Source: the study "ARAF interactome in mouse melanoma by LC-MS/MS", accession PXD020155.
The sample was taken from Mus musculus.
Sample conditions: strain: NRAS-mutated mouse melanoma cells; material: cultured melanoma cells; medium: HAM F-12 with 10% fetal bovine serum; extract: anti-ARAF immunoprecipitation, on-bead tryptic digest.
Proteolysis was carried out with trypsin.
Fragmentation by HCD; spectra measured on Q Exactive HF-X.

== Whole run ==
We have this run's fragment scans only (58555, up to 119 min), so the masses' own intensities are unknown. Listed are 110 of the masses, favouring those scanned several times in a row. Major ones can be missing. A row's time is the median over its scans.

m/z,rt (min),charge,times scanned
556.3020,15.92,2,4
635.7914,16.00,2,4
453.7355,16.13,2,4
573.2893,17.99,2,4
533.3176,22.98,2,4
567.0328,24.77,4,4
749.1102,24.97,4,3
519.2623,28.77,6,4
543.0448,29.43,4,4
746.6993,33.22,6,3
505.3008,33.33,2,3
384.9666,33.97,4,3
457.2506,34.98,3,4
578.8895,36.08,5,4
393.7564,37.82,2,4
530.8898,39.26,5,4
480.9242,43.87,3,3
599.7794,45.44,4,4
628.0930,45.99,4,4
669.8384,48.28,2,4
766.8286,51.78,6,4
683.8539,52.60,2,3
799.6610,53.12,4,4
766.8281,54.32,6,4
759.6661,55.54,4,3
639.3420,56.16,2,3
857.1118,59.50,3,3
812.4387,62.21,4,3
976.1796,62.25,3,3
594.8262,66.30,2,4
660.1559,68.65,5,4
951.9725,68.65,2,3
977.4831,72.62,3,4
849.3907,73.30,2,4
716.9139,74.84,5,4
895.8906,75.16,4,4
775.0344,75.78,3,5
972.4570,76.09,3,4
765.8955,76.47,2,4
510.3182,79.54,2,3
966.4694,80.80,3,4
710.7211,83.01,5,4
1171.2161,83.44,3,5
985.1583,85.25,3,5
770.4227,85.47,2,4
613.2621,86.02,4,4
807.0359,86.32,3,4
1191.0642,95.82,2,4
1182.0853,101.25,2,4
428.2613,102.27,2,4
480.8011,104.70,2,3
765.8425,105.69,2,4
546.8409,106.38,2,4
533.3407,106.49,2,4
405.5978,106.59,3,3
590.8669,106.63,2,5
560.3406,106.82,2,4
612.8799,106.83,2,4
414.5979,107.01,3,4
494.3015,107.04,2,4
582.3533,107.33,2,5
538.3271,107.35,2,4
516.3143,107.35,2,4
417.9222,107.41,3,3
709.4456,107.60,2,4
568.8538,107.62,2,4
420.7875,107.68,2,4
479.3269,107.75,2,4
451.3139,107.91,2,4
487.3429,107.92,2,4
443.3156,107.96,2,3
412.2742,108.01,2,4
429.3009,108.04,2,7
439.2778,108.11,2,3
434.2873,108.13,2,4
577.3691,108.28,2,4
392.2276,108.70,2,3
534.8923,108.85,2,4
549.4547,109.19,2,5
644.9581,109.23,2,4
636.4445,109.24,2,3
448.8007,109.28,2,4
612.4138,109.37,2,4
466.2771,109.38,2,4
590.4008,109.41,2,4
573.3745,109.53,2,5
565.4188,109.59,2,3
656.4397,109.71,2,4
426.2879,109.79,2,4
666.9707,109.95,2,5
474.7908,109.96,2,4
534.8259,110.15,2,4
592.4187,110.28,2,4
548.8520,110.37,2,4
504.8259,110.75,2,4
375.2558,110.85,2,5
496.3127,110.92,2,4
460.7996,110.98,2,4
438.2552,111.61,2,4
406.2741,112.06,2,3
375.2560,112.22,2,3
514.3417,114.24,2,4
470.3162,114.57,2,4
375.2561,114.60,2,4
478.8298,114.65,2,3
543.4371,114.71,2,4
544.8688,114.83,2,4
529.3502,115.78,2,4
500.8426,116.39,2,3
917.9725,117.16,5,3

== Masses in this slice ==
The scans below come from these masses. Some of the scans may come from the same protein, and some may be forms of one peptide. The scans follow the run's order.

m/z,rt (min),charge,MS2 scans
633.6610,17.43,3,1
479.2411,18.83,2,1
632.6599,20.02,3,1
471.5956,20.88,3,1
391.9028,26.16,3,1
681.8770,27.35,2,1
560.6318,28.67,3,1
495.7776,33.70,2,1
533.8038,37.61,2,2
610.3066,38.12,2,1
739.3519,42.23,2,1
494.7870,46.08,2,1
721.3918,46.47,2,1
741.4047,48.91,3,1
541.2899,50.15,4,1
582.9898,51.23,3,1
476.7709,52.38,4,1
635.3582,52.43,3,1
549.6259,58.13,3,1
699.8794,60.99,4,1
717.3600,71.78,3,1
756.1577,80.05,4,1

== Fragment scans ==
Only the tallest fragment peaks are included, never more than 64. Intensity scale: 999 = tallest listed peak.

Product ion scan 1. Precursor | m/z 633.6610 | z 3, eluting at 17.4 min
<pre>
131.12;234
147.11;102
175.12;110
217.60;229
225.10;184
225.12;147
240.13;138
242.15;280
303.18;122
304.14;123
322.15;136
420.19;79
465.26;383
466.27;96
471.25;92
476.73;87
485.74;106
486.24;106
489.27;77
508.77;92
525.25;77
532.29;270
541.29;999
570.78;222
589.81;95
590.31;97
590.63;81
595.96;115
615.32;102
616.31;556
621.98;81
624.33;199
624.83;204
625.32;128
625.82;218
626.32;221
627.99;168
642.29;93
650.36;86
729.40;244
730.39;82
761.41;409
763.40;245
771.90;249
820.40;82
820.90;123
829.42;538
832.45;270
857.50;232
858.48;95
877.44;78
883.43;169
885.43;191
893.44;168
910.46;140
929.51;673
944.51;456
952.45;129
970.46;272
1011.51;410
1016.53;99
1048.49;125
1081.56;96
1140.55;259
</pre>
Sequence: LQDQRQNSPAGSKENVK, very high, 99%
From: Ataxin-2 (Atxn2, O70305)
Annotation:
m/z 147.11: y1
m/z 489.27: y4
m/z 761.41: y7
m/z 832.45: y8
m/z 929.51: y9
m/z 465.26: y9++
m/z 1016.53: y10
m/z 508.77: y10++
m/z 771.90: y14++
m/z 829.42: y15++
m/z 893.44: y16++
m/z 595.96: y16+++
m/z 242.15: b2
m/z 883.43: b7
m/z 970.46: b8
m/z 485.74: b8++
m/z 471.25: y4-H2O
m/z 763.40: y14-NH3++
m/z 820.40: y15-H2O++
m/z 820.90: y15-NH3++
m/z 225.12: b2-NH3
m/z 952.45: b8-H2O
m/z 476.73: b8-H2O++
m/z 525.25: b9-H2O++
m/z 627.99: parent-NH3+++
m/z 486.24: int RQNS

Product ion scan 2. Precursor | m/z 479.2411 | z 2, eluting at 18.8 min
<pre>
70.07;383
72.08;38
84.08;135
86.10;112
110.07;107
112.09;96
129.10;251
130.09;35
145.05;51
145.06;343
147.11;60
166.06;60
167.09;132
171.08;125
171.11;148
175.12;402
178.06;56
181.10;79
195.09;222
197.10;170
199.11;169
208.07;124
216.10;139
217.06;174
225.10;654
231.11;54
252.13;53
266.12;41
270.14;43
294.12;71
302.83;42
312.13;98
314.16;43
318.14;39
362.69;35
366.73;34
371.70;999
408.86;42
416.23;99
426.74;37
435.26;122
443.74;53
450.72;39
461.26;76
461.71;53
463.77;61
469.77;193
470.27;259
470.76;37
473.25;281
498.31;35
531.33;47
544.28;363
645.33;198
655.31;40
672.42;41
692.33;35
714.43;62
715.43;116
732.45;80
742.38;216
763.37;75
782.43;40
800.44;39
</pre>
Sequence: SGAPTAGPGSR, very high, 99%
From: T-complex protein 1 subunit delta (Cct4, P80315)
Annotation:
m/z 175.12: y1
m/z 416.23: y4
m/z 473.25: y5
m/z 544.28: y6
m/z 645.33: y7
m/z 742.38: y8
m/z 371.70: y8++
m/z 145.06: b2
m/z 216.10: b3
m/z 314.16: y7-H2O++
m/z 362.69: y8-H2O++
m/z 171.11: int PT-CO
m/z 181.10: int PT-H2O
m/z 199.11: int PT
m/z 252.13: int APT-H2O
m/z 270.14: int APT
m/z 70.07: imm P
m/z 112.09: imm R-NH3

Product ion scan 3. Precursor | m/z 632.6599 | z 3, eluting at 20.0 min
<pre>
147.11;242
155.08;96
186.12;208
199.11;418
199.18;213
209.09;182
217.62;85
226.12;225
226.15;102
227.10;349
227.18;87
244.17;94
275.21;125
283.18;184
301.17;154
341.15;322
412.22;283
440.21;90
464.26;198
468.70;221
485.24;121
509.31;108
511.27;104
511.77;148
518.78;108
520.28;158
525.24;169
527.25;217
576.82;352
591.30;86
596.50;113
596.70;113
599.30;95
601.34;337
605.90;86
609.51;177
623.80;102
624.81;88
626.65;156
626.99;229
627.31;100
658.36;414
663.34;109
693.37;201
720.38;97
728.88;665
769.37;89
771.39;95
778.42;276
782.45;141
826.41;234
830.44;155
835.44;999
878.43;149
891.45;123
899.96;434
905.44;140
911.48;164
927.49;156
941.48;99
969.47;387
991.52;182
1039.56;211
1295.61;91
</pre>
Sequence: PENVASRSGAPTAGPGSRGK, very high, 99%
From: T-complex protein 1 subunit delta (Cct4, P80315)
Annotation:
m/z 147.11: y1
m/z 601.34: y6
m/z 301.17: y6++
m/z 658.36: y7
m/z 830.44: y9
m/z 927.49: y10
m/z 464.26: y10++
m/z 693.37: y15++
m/z 728.88: y16++
m/z 778.42: y17++
m/z 835.44: y18++
m/z 899.96: y19++
m/z 227.10: b2
m/z 341.15: b3
m/z 440.21: b4
m/z 969.47: b10
m/z 485.24: b10++
m/z 186.12: y2-H2O
m/z 891.45: y19-NH3++
m/z 209.09: b2-H2O
m/z 199.11: a2
m/z 412.22: a4
m/z 941.48: a10
m/z 626.65: parent-H2O+++
m/z 626.99: parent-NH3+++
m/z 155.08: int GP
m/z 226.12: int GAP

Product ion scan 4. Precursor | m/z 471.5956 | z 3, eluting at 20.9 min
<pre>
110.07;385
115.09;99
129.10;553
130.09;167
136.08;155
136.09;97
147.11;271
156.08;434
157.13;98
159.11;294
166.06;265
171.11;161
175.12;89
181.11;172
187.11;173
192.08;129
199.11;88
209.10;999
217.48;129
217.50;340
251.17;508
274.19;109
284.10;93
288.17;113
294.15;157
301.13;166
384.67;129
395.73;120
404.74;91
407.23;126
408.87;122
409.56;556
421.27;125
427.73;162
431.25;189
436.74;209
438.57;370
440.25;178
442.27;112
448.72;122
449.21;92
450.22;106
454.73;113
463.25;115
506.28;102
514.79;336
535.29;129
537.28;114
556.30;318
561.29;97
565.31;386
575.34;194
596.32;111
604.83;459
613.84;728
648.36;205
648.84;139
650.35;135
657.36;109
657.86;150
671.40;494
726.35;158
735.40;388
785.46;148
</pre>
Sequence: VSPTGAAGRDGRLR, high, 90%
From: Protein scribble homolog (Scrib, Q80U72)
Annotation:
m/z 175.12: y1
m/z 251.17: y4++
m/z 514.79: y10++
m/z 565.31: y11++
m/z 613.84: y12++
m/z 409.56: y12+++
m/z 657.36: y13++
m/z 438.57: y13+++
m/z 187.11: b2
m/z 506.28: y10-NH3++
m/z 556.30: y11-H2O++
m/z 604.83: y12-H2O++
m/z 648.84: y13-NH3++
m/z 159.11: a2
m/z 657.86: y13++ M+1

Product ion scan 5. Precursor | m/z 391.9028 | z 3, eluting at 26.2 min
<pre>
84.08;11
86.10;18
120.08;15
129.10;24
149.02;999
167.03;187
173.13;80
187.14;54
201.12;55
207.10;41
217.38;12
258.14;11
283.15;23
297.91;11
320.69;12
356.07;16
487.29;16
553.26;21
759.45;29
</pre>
Sequence: TVTIVVRGSNK, low, 60% / anything else, low, 40%
From: T-complex protein 1 subunit delta (Cct4, P80315), if the peptide is right
Annotation:
m/z 759.45: y7
m/z 487.29: y9++
m/z 201.12: b2
m/z 129.10: y1-H2O
m/z 173.13: a2
m/z 84.08: imm K-NH3
m/z 86.10: imm L/I

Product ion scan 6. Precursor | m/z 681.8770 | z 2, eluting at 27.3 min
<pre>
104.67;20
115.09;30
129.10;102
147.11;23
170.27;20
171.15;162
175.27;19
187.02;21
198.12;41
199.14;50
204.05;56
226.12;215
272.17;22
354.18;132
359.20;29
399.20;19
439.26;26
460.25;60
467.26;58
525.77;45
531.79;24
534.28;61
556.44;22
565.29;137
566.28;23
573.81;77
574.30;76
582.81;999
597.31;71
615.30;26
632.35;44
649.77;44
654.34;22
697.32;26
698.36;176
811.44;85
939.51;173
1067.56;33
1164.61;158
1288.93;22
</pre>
Sequence: VVPQQITHTSPR, very high, 99%
From: Histone deacetylase complex subunit SAP130 (Sap130, Q8BIH0)
Annotation:
m/z 272.17: y2
m/z 359.20: y3
m/z 460.25: y4
m/z 597.31: y5
m/z 698.36: y6
m/z 811.44: y7
m/z 939.51: y8
m/z 1067.56: y9
m/z 534.28: y9++
m/z 1164.61: y10
m/z 582.81: y10++
m/z 632.35: y11++
m/z 199.14: b2
m/z 525.77: y9-NH3++
m/z 573.81: y10-H2O++
m/z 574.30: y10-NH3++
m/z 171.15: a2
m/z 198.12: int PQ-CO
m/z 226.12: int PQ
m/z 354.18: int PQQ
m/z 467.26: int PQQI

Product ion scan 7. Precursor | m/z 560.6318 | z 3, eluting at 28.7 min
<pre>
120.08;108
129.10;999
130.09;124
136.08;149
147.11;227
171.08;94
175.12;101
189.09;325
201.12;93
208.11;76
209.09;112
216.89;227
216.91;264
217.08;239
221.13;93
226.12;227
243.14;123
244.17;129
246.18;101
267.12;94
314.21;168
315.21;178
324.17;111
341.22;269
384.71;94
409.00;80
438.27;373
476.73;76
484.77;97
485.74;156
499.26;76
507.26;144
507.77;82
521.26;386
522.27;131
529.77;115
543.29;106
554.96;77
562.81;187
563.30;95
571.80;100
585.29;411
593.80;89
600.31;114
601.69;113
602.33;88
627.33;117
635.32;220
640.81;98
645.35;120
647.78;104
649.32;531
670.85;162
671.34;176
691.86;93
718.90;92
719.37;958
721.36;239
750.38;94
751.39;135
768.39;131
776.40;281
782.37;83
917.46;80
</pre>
Sequence: KNPSEGVSLPAGDRPR, very high, 99%
From: RNA polymerase II-associated protein 3 (Rpap3, Q9D706)
Annotation:
m/z 175.12: y1
m/z 384.71: y7++
m/z 484.77: y9++
m/z 562.81: y11++
m/z 627.33: y12++
m/z 670.85: y13++
m/z 719.37: y14++
m/z 776.40: y15++
m/z 243.14: b2
m/z 751.39: y7-NH3
m/z 226.12: b2-NH3
m/z 782.37: b8-NH3
m/z 554.96: parent-NH3+++
m/z 671.34: y13++ M+1

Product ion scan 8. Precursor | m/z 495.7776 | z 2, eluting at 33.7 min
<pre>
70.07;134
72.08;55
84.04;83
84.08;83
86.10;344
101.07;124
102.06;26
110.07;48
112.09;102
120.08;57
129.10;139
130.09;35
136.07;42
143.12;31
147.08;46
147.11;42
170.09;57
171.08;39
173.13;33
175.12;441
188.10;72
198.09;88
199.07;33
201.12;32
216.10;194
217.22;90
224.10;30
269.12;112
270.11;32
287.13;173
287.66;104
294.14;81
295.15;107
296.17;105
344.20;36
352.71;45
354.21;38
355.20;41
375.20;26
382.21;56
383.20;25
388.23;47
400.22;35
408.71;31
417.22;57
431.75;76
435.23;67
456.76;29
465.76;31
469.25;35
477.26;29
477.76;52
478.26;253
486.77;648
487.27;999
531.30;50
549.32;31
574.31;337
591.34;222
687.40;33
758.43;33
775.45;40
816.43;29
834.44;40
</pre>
Sequence: QSALPYRR, very high, 98%
From: Small ribosomal subunit protein uS15 (Rps13, P62301)
Annotation:
m/z 175.12: y1
m/z 591.34: y4
m/z 296.17: y4++
m/z 352.71: y5++
m/z 775.45: y6
m/z 388.23: y6++
m/z 431.75: y7++
m/z 216.10: b2
m/z 287.13: b3
m/z 400.22: b4
m/z 816.43: b7
m/z 408.71: b7++
m/z 477.26: y3-NH3
m/z 574.31: y4-NH3
m/z 287.66: y4-NH3++
m/z 687.40: y5-NH3
m/z 344.20: y5-NH3++
m/z 758.43: y6-NH3
m/z 198.09: b2-H2O
m/z 199.07: b2-NH3
m/z 269.12: b3-H2O
m/z 270.11: b3-NH3
m/z 382.21: b4-H2O
m/z 383.20: b4-NH3
m/z 101.07: a1
m/z 188.10: a2
m/z 486.77: parent-H2O++
m/z 487.27: parent-NH3++
m/z 417.22: int PYR
m/z 70.07: imm P
m/z 84.04: imm Q-NH3
m/z 86.10: imm L/I
m/z 112.09: imm R-NH3
m/z 136.07: imm Y

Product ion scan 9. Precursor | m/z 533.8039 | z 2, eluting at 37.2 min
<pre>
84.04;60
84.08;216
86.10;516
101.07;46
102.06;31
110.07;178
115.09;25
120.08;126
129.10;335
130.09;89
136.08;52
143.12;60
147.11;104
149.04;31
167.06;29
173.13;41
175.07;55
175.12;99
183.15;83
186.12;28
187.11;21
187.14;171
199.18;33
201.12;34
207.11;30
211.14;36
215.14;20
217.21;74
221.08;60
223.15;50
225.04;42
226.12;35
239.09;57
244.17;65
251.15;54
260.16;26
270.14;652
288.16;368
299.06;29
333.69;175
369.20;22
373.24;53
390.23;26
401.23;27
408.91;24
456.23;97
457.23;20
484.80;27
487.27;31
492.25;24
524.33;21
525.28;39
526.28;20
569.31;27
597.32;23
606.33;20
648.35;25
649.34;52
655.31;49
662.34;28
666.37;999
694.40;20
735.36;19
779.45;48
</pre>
Sequence: SSLIPISGHR, very high, 99%
From: Histone deacetylase complex subunit SAP130 (Sap130, Q8BIH0)
Annotation:
m/z 175.12: y1
m/z 369.20: y3
m/z 456.23: y4
m/z 569.31: y5
m/z 666.37: y6
m/z 333.69: y6++
m/z 779.45: y7
m/z 390.23: y7++
m/z 175.07: b2
m/z 288.16: b3
m/z 401.23: b4
m/z 648.35: y6-H2O
m/z 649.34: y6-NH3
m/z 270.14: b3-H2O
m/z 260.16: a3
m/z 373.24: a4
m/z 173.13: int SL-CO
m/z 183.15: int IP-CO
m/z 201.12: int SL
m/z 211.14: int IP
m/z 492.25: int PISGH
m/z 86.10: imm L/I
m/z 110.07: imm H

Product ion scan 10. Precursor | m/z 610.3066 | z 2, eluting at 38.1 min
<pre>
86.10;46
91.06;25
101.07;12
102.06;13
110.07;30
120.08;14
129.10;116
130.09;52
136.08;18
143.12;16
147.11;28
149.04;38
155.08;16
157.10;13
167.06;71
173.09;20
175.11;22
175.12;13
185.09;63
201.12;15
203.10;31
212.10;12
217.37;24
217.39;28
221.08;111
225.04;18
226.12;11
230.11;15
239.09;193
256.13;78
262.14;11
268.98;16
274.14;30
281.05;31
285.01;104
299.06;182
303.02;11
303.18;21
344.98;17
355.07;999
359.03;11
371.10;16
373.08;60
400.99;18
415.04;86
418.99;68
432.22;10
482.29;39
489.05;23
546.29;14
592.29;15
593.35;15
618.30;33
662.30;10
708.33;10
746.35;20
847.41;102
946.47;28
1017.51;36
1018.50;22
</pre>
Sequence: TTAVTQWEQR, very high, 99%
From: Mediator of RNA polymerase II transcription subunit 16 (Med16, Q6PGF3)
Annotation:
m/z 175.12: y1
m/z 303.18: y2
m/z 432.22: y3
m/z 618.30: y4
m/z 746.35: y5
m/z 847.41: y6
m/z 946.47: y7
m/z 1017.51: y8
m/z 203.10: b2
m/z 274.14: b3
m/z 185.09: b2-H2O
m/z 256.13: b3-H2O
m/z 175.11: a2
m/z 101.07: imm Q
m/z 102.06: imm E

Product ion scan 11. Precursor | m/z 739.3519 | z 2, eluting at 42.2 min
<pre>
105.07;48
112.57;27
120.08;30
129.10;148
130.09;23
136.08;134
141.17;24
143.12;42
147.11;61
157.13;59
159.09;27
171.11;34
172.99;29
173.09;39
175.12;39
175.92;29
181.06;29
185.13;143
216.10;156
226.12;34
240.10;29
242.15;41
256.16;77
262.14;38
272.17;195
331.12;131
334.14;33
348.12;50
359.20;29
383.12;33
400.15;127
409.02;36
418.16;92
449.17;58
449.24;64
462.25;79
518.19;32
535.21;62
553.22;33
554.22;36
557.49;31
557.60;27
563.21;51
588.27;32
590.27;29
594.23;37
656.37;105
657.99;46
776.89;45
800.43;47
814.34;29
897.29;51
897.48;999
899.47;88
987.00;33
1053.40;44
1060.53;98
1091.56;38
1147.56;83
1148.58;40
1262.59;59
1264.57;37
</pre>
Sequence: SQDSYPGSPSLSPR, very high, 99%
From: Ran-binding protein 10 (Ranbp10, Q6VN19)
Annotation:
m/z 175.12: y1
m/z 272.17: y2
m/z 359.20: y3
m/z 656.37: y6
m/z 800.43: y8
m/z 897.48: y9
m/z 449.24: y9++
m/z 1060.53: y10
m/z 1147.56: y11
m/z 1262.59: y12
m/z 216.10: b2
m/z 331.12: b3
m/z 418.16: b4
m/z 400.15: b4-H2O
m/z 563.21: b5-H2O
m/z 136.08: imm Y

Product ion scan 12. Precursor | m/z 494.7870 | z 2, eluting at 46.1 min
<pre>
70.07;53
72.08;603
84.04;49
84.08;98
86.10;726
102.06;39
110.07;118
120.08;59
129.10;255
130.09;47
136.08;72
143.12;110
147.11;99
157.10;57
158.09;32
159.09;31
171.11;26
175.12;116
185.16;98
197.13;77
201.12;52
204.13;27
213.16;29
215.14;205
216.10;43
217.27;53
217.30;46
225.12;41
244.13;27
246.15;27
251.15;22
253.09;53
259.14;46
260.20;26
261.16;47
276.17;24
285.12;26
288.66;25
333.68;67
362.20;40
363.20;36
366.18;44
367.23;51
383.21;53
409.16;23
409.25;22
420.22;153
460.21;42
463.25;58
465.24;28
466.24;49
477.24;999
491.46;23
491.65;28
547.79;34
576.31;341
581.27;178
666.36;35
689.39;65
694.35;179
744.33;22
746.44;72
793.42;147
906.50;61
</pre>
Sequence: EIGILTTNK, high, 85% / anything else, very low, 15%
From: Abl interactor 1 (Abi1, Q8CBW3) (or a close relative)
Annotation:
m/z 147.11: y1
m/z 261.16: y2
m/z 362.20: y3
m/z 463.25: y4
m/z 746.44: y7
m/z 129.10: y1-H2O
m/z 130.09: y1-NH3
m/z 244.13: y2-NH3
m/z 225.12: b2-H2O
m/z 102.06: a1
m/z 215.14: a2
m/z 84.04: imm E-H2O
m/z 84.08: imm K-NH3
m/z 86.10: imm L/I
Probable second peptide in the scan: SQIHDIVLVGGSTR, 3+, precursor 494.61. Ions: y1 175.12, b2 216.10, y2 276.17, y3 363.20, y4 420.22, b4 466.24, y5 477.24, b5 581.27, y7 689.39, b6 694.35, b7 793.42

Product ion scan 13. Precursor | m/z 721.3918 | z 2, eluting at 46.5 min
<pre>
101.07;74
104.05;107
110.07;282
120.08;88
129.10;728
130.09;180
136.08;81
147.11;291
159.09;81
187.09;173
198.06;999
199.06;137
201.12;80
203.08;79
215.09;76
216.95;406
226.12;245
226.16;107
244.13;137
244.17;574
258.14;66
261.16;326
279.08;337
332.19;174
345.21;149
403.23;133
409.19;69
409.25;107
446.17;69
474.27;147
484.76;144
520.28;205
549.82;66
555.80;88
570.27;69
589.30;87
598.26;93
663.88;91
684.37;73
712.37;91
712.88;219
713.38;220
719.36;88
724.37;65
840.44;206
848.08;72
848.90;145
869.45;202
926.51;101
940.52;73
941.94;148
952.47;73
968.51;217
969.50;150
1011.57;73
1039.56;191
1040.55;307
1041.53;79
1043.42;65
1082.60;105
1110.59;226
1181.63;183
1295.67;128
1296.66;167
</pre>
Sequence: DLDRIAGQVAAANK, very high, 99%
From: Small ribosomal subunit protein eS19 (Rps19, Q9CZX8)
Annotation:
m/z 147.11: y1
m/z 261.16: y2
m/z 332.19: y3
m/z 403.23: y4
m/z 474.27: y5
m/z 549.82: y11++
m/z 663.88: y13++
m/z 684.37: b6
m/z 869.45: b8
m/z 968.51: b9
m/z 484.76: b9++
m/z 1039.56: b10
m/z 520.28: b10++
m/z 1110.59: b11
m/z 555.80: b11++
m/z 1181.63: b12
m/z 1295.67: b13
m/z 129.10: y1-H2O
m/z 130.09: y1-NH3
m/z 244.13: y2-NH3
m/z 724.37: b7-NH3
m/z 201.12: a2
m/z 940.52: a9
m/z 1082.60: a11
m/z 712.88: parent-NH3++
m/z 101.07: imm Q
m/z 713.38: parent-NH3++ M+1
m/z 1296.66: b13 M+1

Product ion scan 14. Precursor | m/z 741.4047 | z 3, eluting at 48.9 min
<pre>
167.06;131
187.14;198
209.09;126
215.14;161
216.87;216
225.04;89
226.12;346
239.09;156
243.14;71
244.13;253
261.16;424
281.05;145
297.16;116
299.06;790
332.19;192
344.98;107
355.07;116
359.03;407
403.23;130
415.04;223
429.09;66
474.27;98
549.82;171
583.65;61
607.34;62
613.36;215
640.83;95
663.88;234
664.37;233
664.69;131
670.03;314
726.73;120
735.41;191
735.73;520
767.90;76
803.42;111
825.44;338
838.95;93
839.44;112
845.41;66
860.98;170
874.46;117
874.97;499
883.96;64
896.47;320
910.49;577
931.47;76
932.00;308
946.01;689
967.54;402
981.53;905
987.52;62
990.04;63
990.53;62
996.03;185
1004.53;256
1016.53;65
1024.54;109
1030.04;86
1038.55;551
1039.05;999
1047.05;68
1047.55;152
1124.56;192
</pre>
Against scan 13, this peptide measures about 780.42 Da heavier. Recurring here: scan 13's y2, y3, y4, y5, y11++ and y13++. Shifted by that mass, divided by the ion's charge: that scan's b9++ to 874.97 (b16++ here), b10++ to 910.49 (b17++ here), b11++ to 946.01 (b18++ here).
Sequence: LTPQGQRDLDRIAGQVAAANK, very high, 99%
From: Small ribosomal subunit protein eS19 (Rps19, Q9CZX8)
Annotation:
m/z 261.16: y2
m/z 332.19: y3
m/z 403.23: y4
m/z 474.27: y5
m/z 549.82: y11++
m/z 607.34: y12++
m/z 663.88: y13++
m/z 1004.53: y19++
m/z 670.03: y19+++
m/z 215.14: b2
m/z 1124.56: b10
m/z 640.83: b11++
m/z 825.44: b15++
m/z 874.97: b16++
m/z 910.49: b17++
m/z 946.01: b18++
m/z 981.53: b19++
m/z 1038.55: b20++
m/z 243.14: y2-H2O
m/z 244.13: y2-NH3
m/z 996.03: y19-NH3++
m/z 1030.04: b20-NH3++
m/z 187.14: a2
m/z 735.73: parent-NH3+++
m/z 226.12: int PQ
m/z 1039.05: b20++ M+1

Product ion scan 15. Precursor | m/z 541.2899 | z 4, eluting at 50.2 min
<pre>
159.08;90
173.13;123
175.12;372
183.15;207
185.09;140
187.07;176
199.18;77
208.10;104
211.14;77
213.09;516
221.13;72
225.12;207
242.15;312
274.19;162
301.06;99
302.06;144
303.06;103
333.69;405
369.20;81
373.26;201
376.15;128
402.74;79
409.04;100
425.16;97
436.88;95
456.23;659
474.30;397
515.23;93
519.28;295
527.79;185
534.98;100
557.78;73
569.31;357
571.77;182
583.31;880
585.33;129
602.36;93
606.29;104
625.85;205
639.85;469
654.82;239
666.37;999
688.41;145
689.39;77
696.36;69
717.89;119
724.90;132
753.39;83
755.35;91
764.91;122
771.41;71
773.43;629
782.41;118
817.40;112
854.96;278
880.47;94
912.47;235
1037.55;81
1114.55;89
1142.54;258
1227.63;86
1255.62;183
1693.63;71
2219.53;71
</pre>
Against scan 9, this peptide measures about 1095.54 Da heavier. Shared peaks include scan 9's y1, y3, y4, y5, y6 and y6++.
Sequence: IQPDYPPERSSLIPISGHR, very high, 99%
From: Histone deacetylase complex subunit SAP130 (Sap130, Q8BIH0)
Annotation:
m/z 175.12: y1
m/z 369.20: y3
m/z 456.23: y4
m/z 569.31: y5
m/z 666.37: y6
m/z 333.69: y6++
m/z 724.90: y13++
m/z 773.43: y14++
m/z 854.96: y15++
m/z 912.47: y16++
m/z 242.15: b2
m/z 764.91: y14-NH3++
m/z 225.12: b2-NH3
m/z 376.15: int PDY
Probable second peptide in the scan: ILFRGTPHDQLVGEQTVVR, 4+, precursor 542.05. Ions: y2 274.19, y3 373.26, y4 474.30, y5 602.36, b6 688.41, b9 1037.55

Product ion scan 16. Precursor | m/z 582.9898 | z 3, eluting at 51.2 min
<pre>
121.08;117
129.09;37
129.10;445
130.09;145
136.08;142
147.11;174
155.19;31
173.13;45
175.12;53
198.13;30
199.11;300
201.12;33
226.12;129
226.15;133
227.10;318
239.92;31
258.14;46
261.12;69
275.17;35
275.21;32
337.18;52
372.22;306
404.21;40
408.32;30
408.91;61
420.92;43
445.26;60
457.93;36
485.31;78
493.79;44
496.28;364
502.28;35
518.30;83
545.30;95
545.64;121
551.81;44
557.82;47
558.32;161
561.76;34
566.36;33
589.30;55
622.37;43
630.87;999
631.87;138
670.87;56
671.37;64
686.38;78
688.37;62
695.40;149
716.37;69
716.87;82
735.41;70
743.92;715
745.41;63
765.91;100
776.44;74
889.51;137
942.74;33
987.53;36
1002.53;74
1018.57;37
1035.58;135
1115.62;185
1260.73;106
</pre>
Sequence: (ac)-AFPEPKPRAPELPQK, very high, 99%
From: WD repeat domain-containing protein 83 (Wdr83, Q9DAJ4)
Annotation:
m/z 147.11: y1
m/z 275.17: y2
m/z 372.22: y3
m/z 485.31: y4
m/z 1035.58: y9
m/z 518.30: y9++
m/z 1260.73: y11
m/z 630.87: y11++
m/z 695.40: y12++
m/z 743.92: y13++
m/z 496.28: y13+++
m/z 545.30: y14+++
m/z 261.12: b2
m/z 688.37: b12++
m/z 129.10: y1-H2O
m/z 130.09: y1-NH3
m/z 258.14: y2-NH3
m/z 1018.57: y9-NH3
m/z 622.37: y11-NH3++
m/z 686.38: y12-H2O++
m/z 735.41: y13-NH3++
m/z 198.13: int PQ-CO
m/z 199.11: int PE-CO
m/z 226.12: int PQ
m/z 226.15: int PK
m/z 227.10: int PE
m/z 545.64: y14+++ M+1

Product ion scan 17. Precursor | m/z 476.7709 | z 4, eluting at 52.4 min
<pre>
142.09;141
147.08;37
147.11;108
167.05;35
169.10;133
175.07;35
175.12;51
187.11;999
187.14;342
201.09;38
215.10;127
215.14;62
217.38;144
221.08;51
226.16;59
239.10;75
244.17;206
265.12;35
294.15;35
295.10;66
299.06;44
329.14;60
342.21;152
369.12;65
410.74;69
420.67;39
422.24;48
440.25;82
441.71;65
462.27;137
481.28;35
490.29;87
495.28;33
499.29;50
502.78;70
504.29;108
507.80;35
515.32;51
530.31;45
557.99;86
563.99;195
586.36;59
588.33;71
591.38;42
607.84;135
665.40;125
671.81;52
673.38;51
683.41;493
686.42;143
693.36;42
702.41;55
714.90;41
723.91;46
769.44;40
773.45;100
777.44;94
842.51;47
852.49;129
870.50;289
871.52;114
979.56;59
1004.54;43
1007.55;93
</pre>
Sequence: DVTTRITLPSHPALGTPK, very high, 99%
From: Histone deacetylase complex subunit SAP130 (Sap130, Q8BIH0)
Annotation:
m/z 147.11: y1
m/z 244.17: y2
m/z 515.32: y5
m/z 586.36: y6
m/z 683.41: y7
m/z 342.21: y7++
m/z 410.74: y8++
m/z 502.78: y10++
m/z 530.31: y15+++
m/z 563.99: y16+++
m/z 215.10: b2
m/z 499.29: b9++
m/z 226.16: y2-H2O
m/z 665.40: y7-H2O
m/z 979.56: b9-H2O
m/z 490.29: b9-H2O++
m/z 187.11: a2
m/z 169.10: int PA
m/z 187.14: int IT-CO
m/z 215.14: int IT
m/z 440.25: int PALGT

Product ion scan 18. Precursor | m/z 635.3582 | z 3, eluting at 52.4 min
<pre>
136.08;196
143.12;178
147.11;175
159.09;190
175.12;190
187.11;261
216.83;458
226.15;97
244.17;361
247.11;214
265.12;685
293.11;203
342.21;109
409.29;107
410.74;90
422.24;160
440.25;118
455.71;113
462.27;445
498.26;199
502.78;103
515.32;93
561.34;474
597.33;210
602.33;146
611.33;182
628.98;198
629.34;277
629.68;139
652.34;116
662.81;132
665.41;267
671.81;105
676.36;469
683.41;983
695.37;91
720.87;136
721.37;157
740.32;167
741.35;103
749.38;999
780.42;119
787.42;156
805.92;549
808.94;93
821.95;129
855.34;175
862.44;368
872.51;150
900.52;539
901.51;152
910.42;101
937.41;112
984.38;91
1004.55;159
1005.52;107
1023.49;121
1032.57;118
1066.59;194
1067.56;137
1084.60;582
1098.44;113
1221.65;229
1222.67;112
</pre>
The same neutral mass as scan 17, at another charge and at about the same time. Shared peaks include scan 17's y1, y2, y5, y7, y7++, y8++ and y10++.
Sequence: DVTTRITLPSHPALGTPK, high, 90%
From: Histone deacetylase complex subunit SAP130 (Sap130, Q8BIH0)
Annotation:
m/z 147.11: y1
m/z 244.17: y2
m/z 515.32: y5
m/z 683.41: y7
m/z 342.21: y7++
m/z 410.74: y8++
m/z 1004.55: y10
m/z 502.78: y10++
m/z 787.42: b7
m/z 900.52: b8
m/z 1084.60: b10
m/z 1221.65: b11
m/z 611.33: b11++
m/z 695.37: b13++
m/z 780.42: b15++
m/z 226.15: y2-H2O
m/z 665.41: y7-H2O
m/z 1066.59: b10-H2O
m/z 1067.56: b10-NH3
m/z 602.33: b11-H2O++
m/z 821.95: b16-H2O++
m/z 187.11: a2
m/z 872.51: a8
m/z 629.68: parent-NH3+++
Probable second peptide in the scan: EYIGHRDGIWDVSVTR, 3+, precursor 634.99. Ions: y1 175.12, b2 293.11, y4 462.27, y5 561.34, y6 676.36, y7 862.44

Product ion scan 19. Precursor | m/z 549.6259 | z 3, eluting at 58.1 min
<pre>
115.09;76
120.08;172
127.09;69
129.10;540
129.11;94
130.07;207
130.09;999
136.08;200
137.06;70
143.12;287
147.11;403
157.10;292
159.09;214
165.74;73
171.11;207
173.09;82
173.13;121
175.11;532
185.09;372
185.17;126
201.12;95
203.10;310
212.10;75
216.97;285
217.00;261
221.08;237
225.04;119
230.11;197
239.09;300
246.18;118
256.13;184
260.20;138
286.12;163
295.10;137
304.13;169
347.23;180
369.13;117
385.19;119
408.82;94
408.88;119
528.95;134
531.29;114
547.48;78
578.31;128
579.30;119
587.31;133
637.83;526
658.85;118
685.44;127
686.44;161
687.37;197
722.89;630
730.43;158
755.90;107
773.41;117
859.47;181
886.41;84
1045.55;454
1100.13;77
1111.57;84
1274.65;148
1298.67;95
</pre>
Relative to scan 10, the neutral mass is about 427.26 Da heavier. Recurring here: that scan's b2. Shifted by that mass: that scan's y2 to 730.43 (y5 here), y3 to 859.47 (y6 here), y4 to 1045.55 (y7 here), y6 to 1274.65 (y9 here).
Sequence: TTAVTQWEQRWIK, very high, 99%
From: Mediator of RNA polymerase II transcription subunit 16 (Med16, Q6PGF3)
Annotation:
m/z 147.11: y1
m/z 260.20: y2
m/z 730.43: y5
m/z 859.47: y6
m/z 1045.55: y7
m/z 587.31: y8++
m/z 1274.65: y9
m/z 637.83: y9++
m/z 687.37: y10++
m/z 722.89: y11++
m/z 773.41: y12++
m/z 203.10: b2
m/z 129.10: y1-H2O
m/z 130.09: y1-NH3
m/z 578.31: y8-H2O++
m/z 185.09: b2-H2O
m/z 256.13: b3-H2O
m/z 175.11: a2
m/z 143.12: int AV-CO
m/z 171.11: int AV
m/z 173.09: int TA
m/z 173.13: int VT-CO
m/z 201.12: int VT
m/z 212.10: int TQ-H2O
m/z 230.11: int TQ
m/z 129.11: imm R
m/z 159.09: imm W

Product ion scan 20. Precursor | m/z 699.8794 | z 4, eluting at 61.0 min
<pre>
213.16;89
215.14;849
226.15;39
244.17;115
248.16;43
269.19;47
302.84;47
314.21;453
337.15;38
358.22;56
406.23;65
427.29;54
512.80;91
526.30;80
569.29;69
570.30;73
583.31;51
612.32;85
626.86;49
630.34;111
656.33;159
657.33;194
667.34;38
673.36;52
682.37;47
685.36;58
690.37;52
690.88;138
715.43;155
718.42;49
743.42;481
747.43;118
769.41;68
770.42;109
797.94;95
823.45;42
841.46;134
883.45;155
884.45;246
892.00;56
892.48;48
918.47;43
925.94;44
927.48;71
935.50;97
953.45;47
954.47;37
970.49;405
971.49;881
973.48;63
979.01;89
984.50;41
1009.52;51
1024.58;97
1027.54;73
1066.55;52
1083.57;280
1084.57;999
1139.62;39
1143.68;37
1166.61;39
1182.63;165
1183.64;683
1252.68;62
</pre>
Sequence: FGRAPTLPSSTSTLQLDGLTRAPGQPK, very high, 99%
From: Mediator of RNA polymerase II transcription subunit 16 (Med16, Q6PGF3)
Annotation:
m/z 244.17: y2
m/z 526.30: y5
m/z 1024.58: y10
m/z 512.80: y10++
m/z 1139.62: y11
m/z 1252.68: y12
m/z 626.86: y12++
m/z 690.88: y13++
m/z 747.43: y14++
m/z 797.94: y15++
m/z 841.46: y16++
m/z 892.00: y17++
m/z 935.50: y18++
m/z 979.01: y19++
m/z 1027.54: y20++
m/z 685.36: y20+++
m/z 630.34: b6
m/z 743.42: b7
m/z 226.15: y2-H2O
m/z 682.37: y13-NH3++
m/z 612.32: b6-H2O
m/z 823.45: b8-NH3
m/z 715.43: a7
m/z 583.31: int PTLPSS

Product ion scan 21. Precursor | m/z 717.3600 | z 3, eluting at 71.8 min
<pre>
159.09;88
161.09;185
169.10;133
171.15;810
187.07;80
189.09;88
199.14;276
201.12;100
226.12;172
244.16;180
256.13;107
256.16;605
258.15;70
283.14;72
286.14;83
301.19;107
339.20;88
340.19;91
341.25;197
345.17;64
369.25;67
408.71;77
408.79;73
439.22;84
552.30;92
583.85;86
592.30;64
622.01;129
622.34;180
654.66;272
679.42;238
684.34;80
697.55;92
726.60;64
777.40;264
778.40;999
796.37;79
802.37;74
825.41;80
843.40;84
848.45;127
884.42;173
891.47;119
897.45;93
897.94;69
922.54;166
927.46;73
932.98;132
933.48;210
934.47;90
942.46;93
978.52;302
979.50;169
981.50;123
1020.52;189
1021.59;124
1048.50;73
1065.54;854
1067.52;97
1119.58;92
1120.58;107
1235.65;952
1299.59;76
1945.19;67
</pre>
Sequence: TSPAGGTWSSVVSGVPRLS(ph)PK, high, 85% / anything else, very low, 15%
From: Ataxin-2 (Atxn2, O70305)
Annotation:
m/z 244.16: y2
m/z 777.40: y6
m/z 933.48: y8
m/z 1020.52: y9
m/z 1119.58: y10
m/z 897.45: y17++
m/z 932.98: y18++
m/z 981.50: y19++
m/z 654.66: y19+++
m/z 189.09: b2
m/z 286.14: b3
m/z 679.42: y6-H3PO4
m/z 922.54: y9-H3PO4
m/z 848.45: y17-H3PO4++
m/z 161.09: a2
m/z 258.15: a3
m/z 226.12: int PAG
m/z 283.14: int PAGG
m/z 159.09: imm W
m/z 1120.58: y10 M+1

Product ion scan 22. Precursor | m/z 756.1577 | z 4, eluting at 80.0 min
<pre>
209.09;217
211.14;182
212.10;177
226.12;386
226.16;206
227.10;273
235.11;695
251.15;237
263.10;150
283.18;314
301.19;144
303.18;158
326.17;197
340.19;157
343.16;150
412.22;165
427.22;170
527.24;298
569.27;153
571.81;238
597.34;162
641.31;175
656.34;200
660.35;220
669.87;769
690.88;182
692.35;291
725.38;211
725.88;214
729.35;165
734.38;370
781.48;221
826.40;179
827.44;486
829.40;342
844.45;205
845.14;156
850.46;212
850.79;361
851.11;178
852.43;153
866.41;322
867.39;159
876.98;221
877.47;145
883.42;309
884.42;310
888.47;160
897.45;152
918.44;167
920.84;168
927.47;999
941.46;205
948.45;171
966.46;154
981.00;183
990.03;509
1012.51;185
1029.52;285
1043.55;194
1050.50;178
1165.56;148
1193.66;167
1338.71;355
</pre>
Sequence: DFPLESIKLPEVSVEPVLTVHSENKSK, high, 90%
From: Pinin (Pnn, O35691)
Annotation:
m/z 692.35: y6
m/z 829.40: y7
m/z 1029.52: y9
m/z 571.81: y10++
m/z 1338.71: y12
m/z 669.87: y12++
m/z 734.38: y13++
m/z 827.44: y15++
m/z 876.98: y16++
m/z 990.03: y18++
m/z 660.35: y18+++
m/z 850.46: y23+++
m/z 263.10: b2
m/z 1012.51: y9-NH3
m/z 725.38: y13-H2O++
m/z 725.88: y13-NH3++
m/z 981.00: y18-H2O++
m/z 235.11: a2
m/z 326.17: int PEV
m/z 427.22: int PLES
m/z 641.31: int PEVSVE
m/z 850.79: y23+++ M+1

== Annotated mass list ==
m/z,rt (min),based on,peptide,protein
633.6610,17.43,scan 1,LQDQRQNSPAGSKENVK,Atxn2
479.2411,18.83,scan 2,SGAPTAGPGSR,Cct4
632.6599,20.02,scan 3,PENVASRSGAPTAGPGSRGK,Cct4
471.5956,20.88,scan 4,VSPTGAAGRDGRLR,Scrib
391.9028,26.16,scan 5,TVTIVVRGSNK (uncertain),"Cct4, if the peptide is right"
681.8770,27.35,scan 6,VVPQQITHTSPR,Sap130
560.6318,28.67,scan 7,KNPSEGVSLPAGDRPR,Rpap3
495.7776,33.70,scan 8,QSALPYRR,Rps13
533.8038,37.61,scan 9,SSLIPISGHR,Sap130
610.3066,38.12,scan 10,TTAVTQWEQR,Med16
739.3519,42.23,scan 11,SQDSYPGSPSLSPR,Ranbp10
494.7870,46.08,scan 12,EIGILTTNK,Abi1 (or a close relative)
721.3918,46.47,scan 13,DLDRIAGQVAAANK,Rps19
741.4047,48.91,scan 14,LTPQGQRDLDRIAGQVAAANK,Rps19
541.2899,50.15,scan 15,IQPDYPPERSSLIPISGHR,Sap130
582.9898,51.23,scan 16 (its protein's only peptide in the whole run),(ac)-AFPEPKPRAPELPQK,Wdr83 (rests on one peptide)
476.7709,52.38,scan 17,DVTTRITLPSHPALGTPK,Sap130
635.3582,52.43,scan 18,DVTTRITLPSHPALGTPK,Sap130
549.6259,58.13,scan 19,TTAVTQWEQRWIK,Med16
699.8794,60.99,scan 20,FGRAPTLPSSTSTLQLDGLTRAPGQPK,Med16
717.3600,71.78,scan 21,TSPAGGTWSSVVSGVPRLS(ph)PK,Atxn2
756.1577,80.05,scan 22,DFPLESIKLPEVSVEPVLTVHSENKSK,Pnn

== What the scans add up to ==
- Scans 1 and 21: 2 peptides of Ataxin-2 (Atxn2, O70305). These scans cover residues 635-655 and 720-736 of its 1285 residues.
- Scans 2 and 3: 2 peptides of T-complex protein 1 subunit delta (Cct4, P80315). These scans cover residues 2-21 of its 539 residues. Scan 5 may belong here too.
- Scans 6, 9, 15, 17 and 18: 4 peptides of Histone deacetylase complex subunit SAP130 (Sap130, Q8BIH0). These scans cover residues 314-331 and 407-437 of its 1057 residues.
- Scans 10, 19 and 20: 3 peptides of Mediator of RNA polymerase II transcription subunit 16 (Med16, Q6PGF3). These scans cover residues 739-765 and 800-812 of its 828 residues.
- Scans 13 and 14: 2 peptides of Small ribosomal subunit protein eS19 (Rps19, Q9CZX8). These scans cover residues 123-143 of its 145 residues.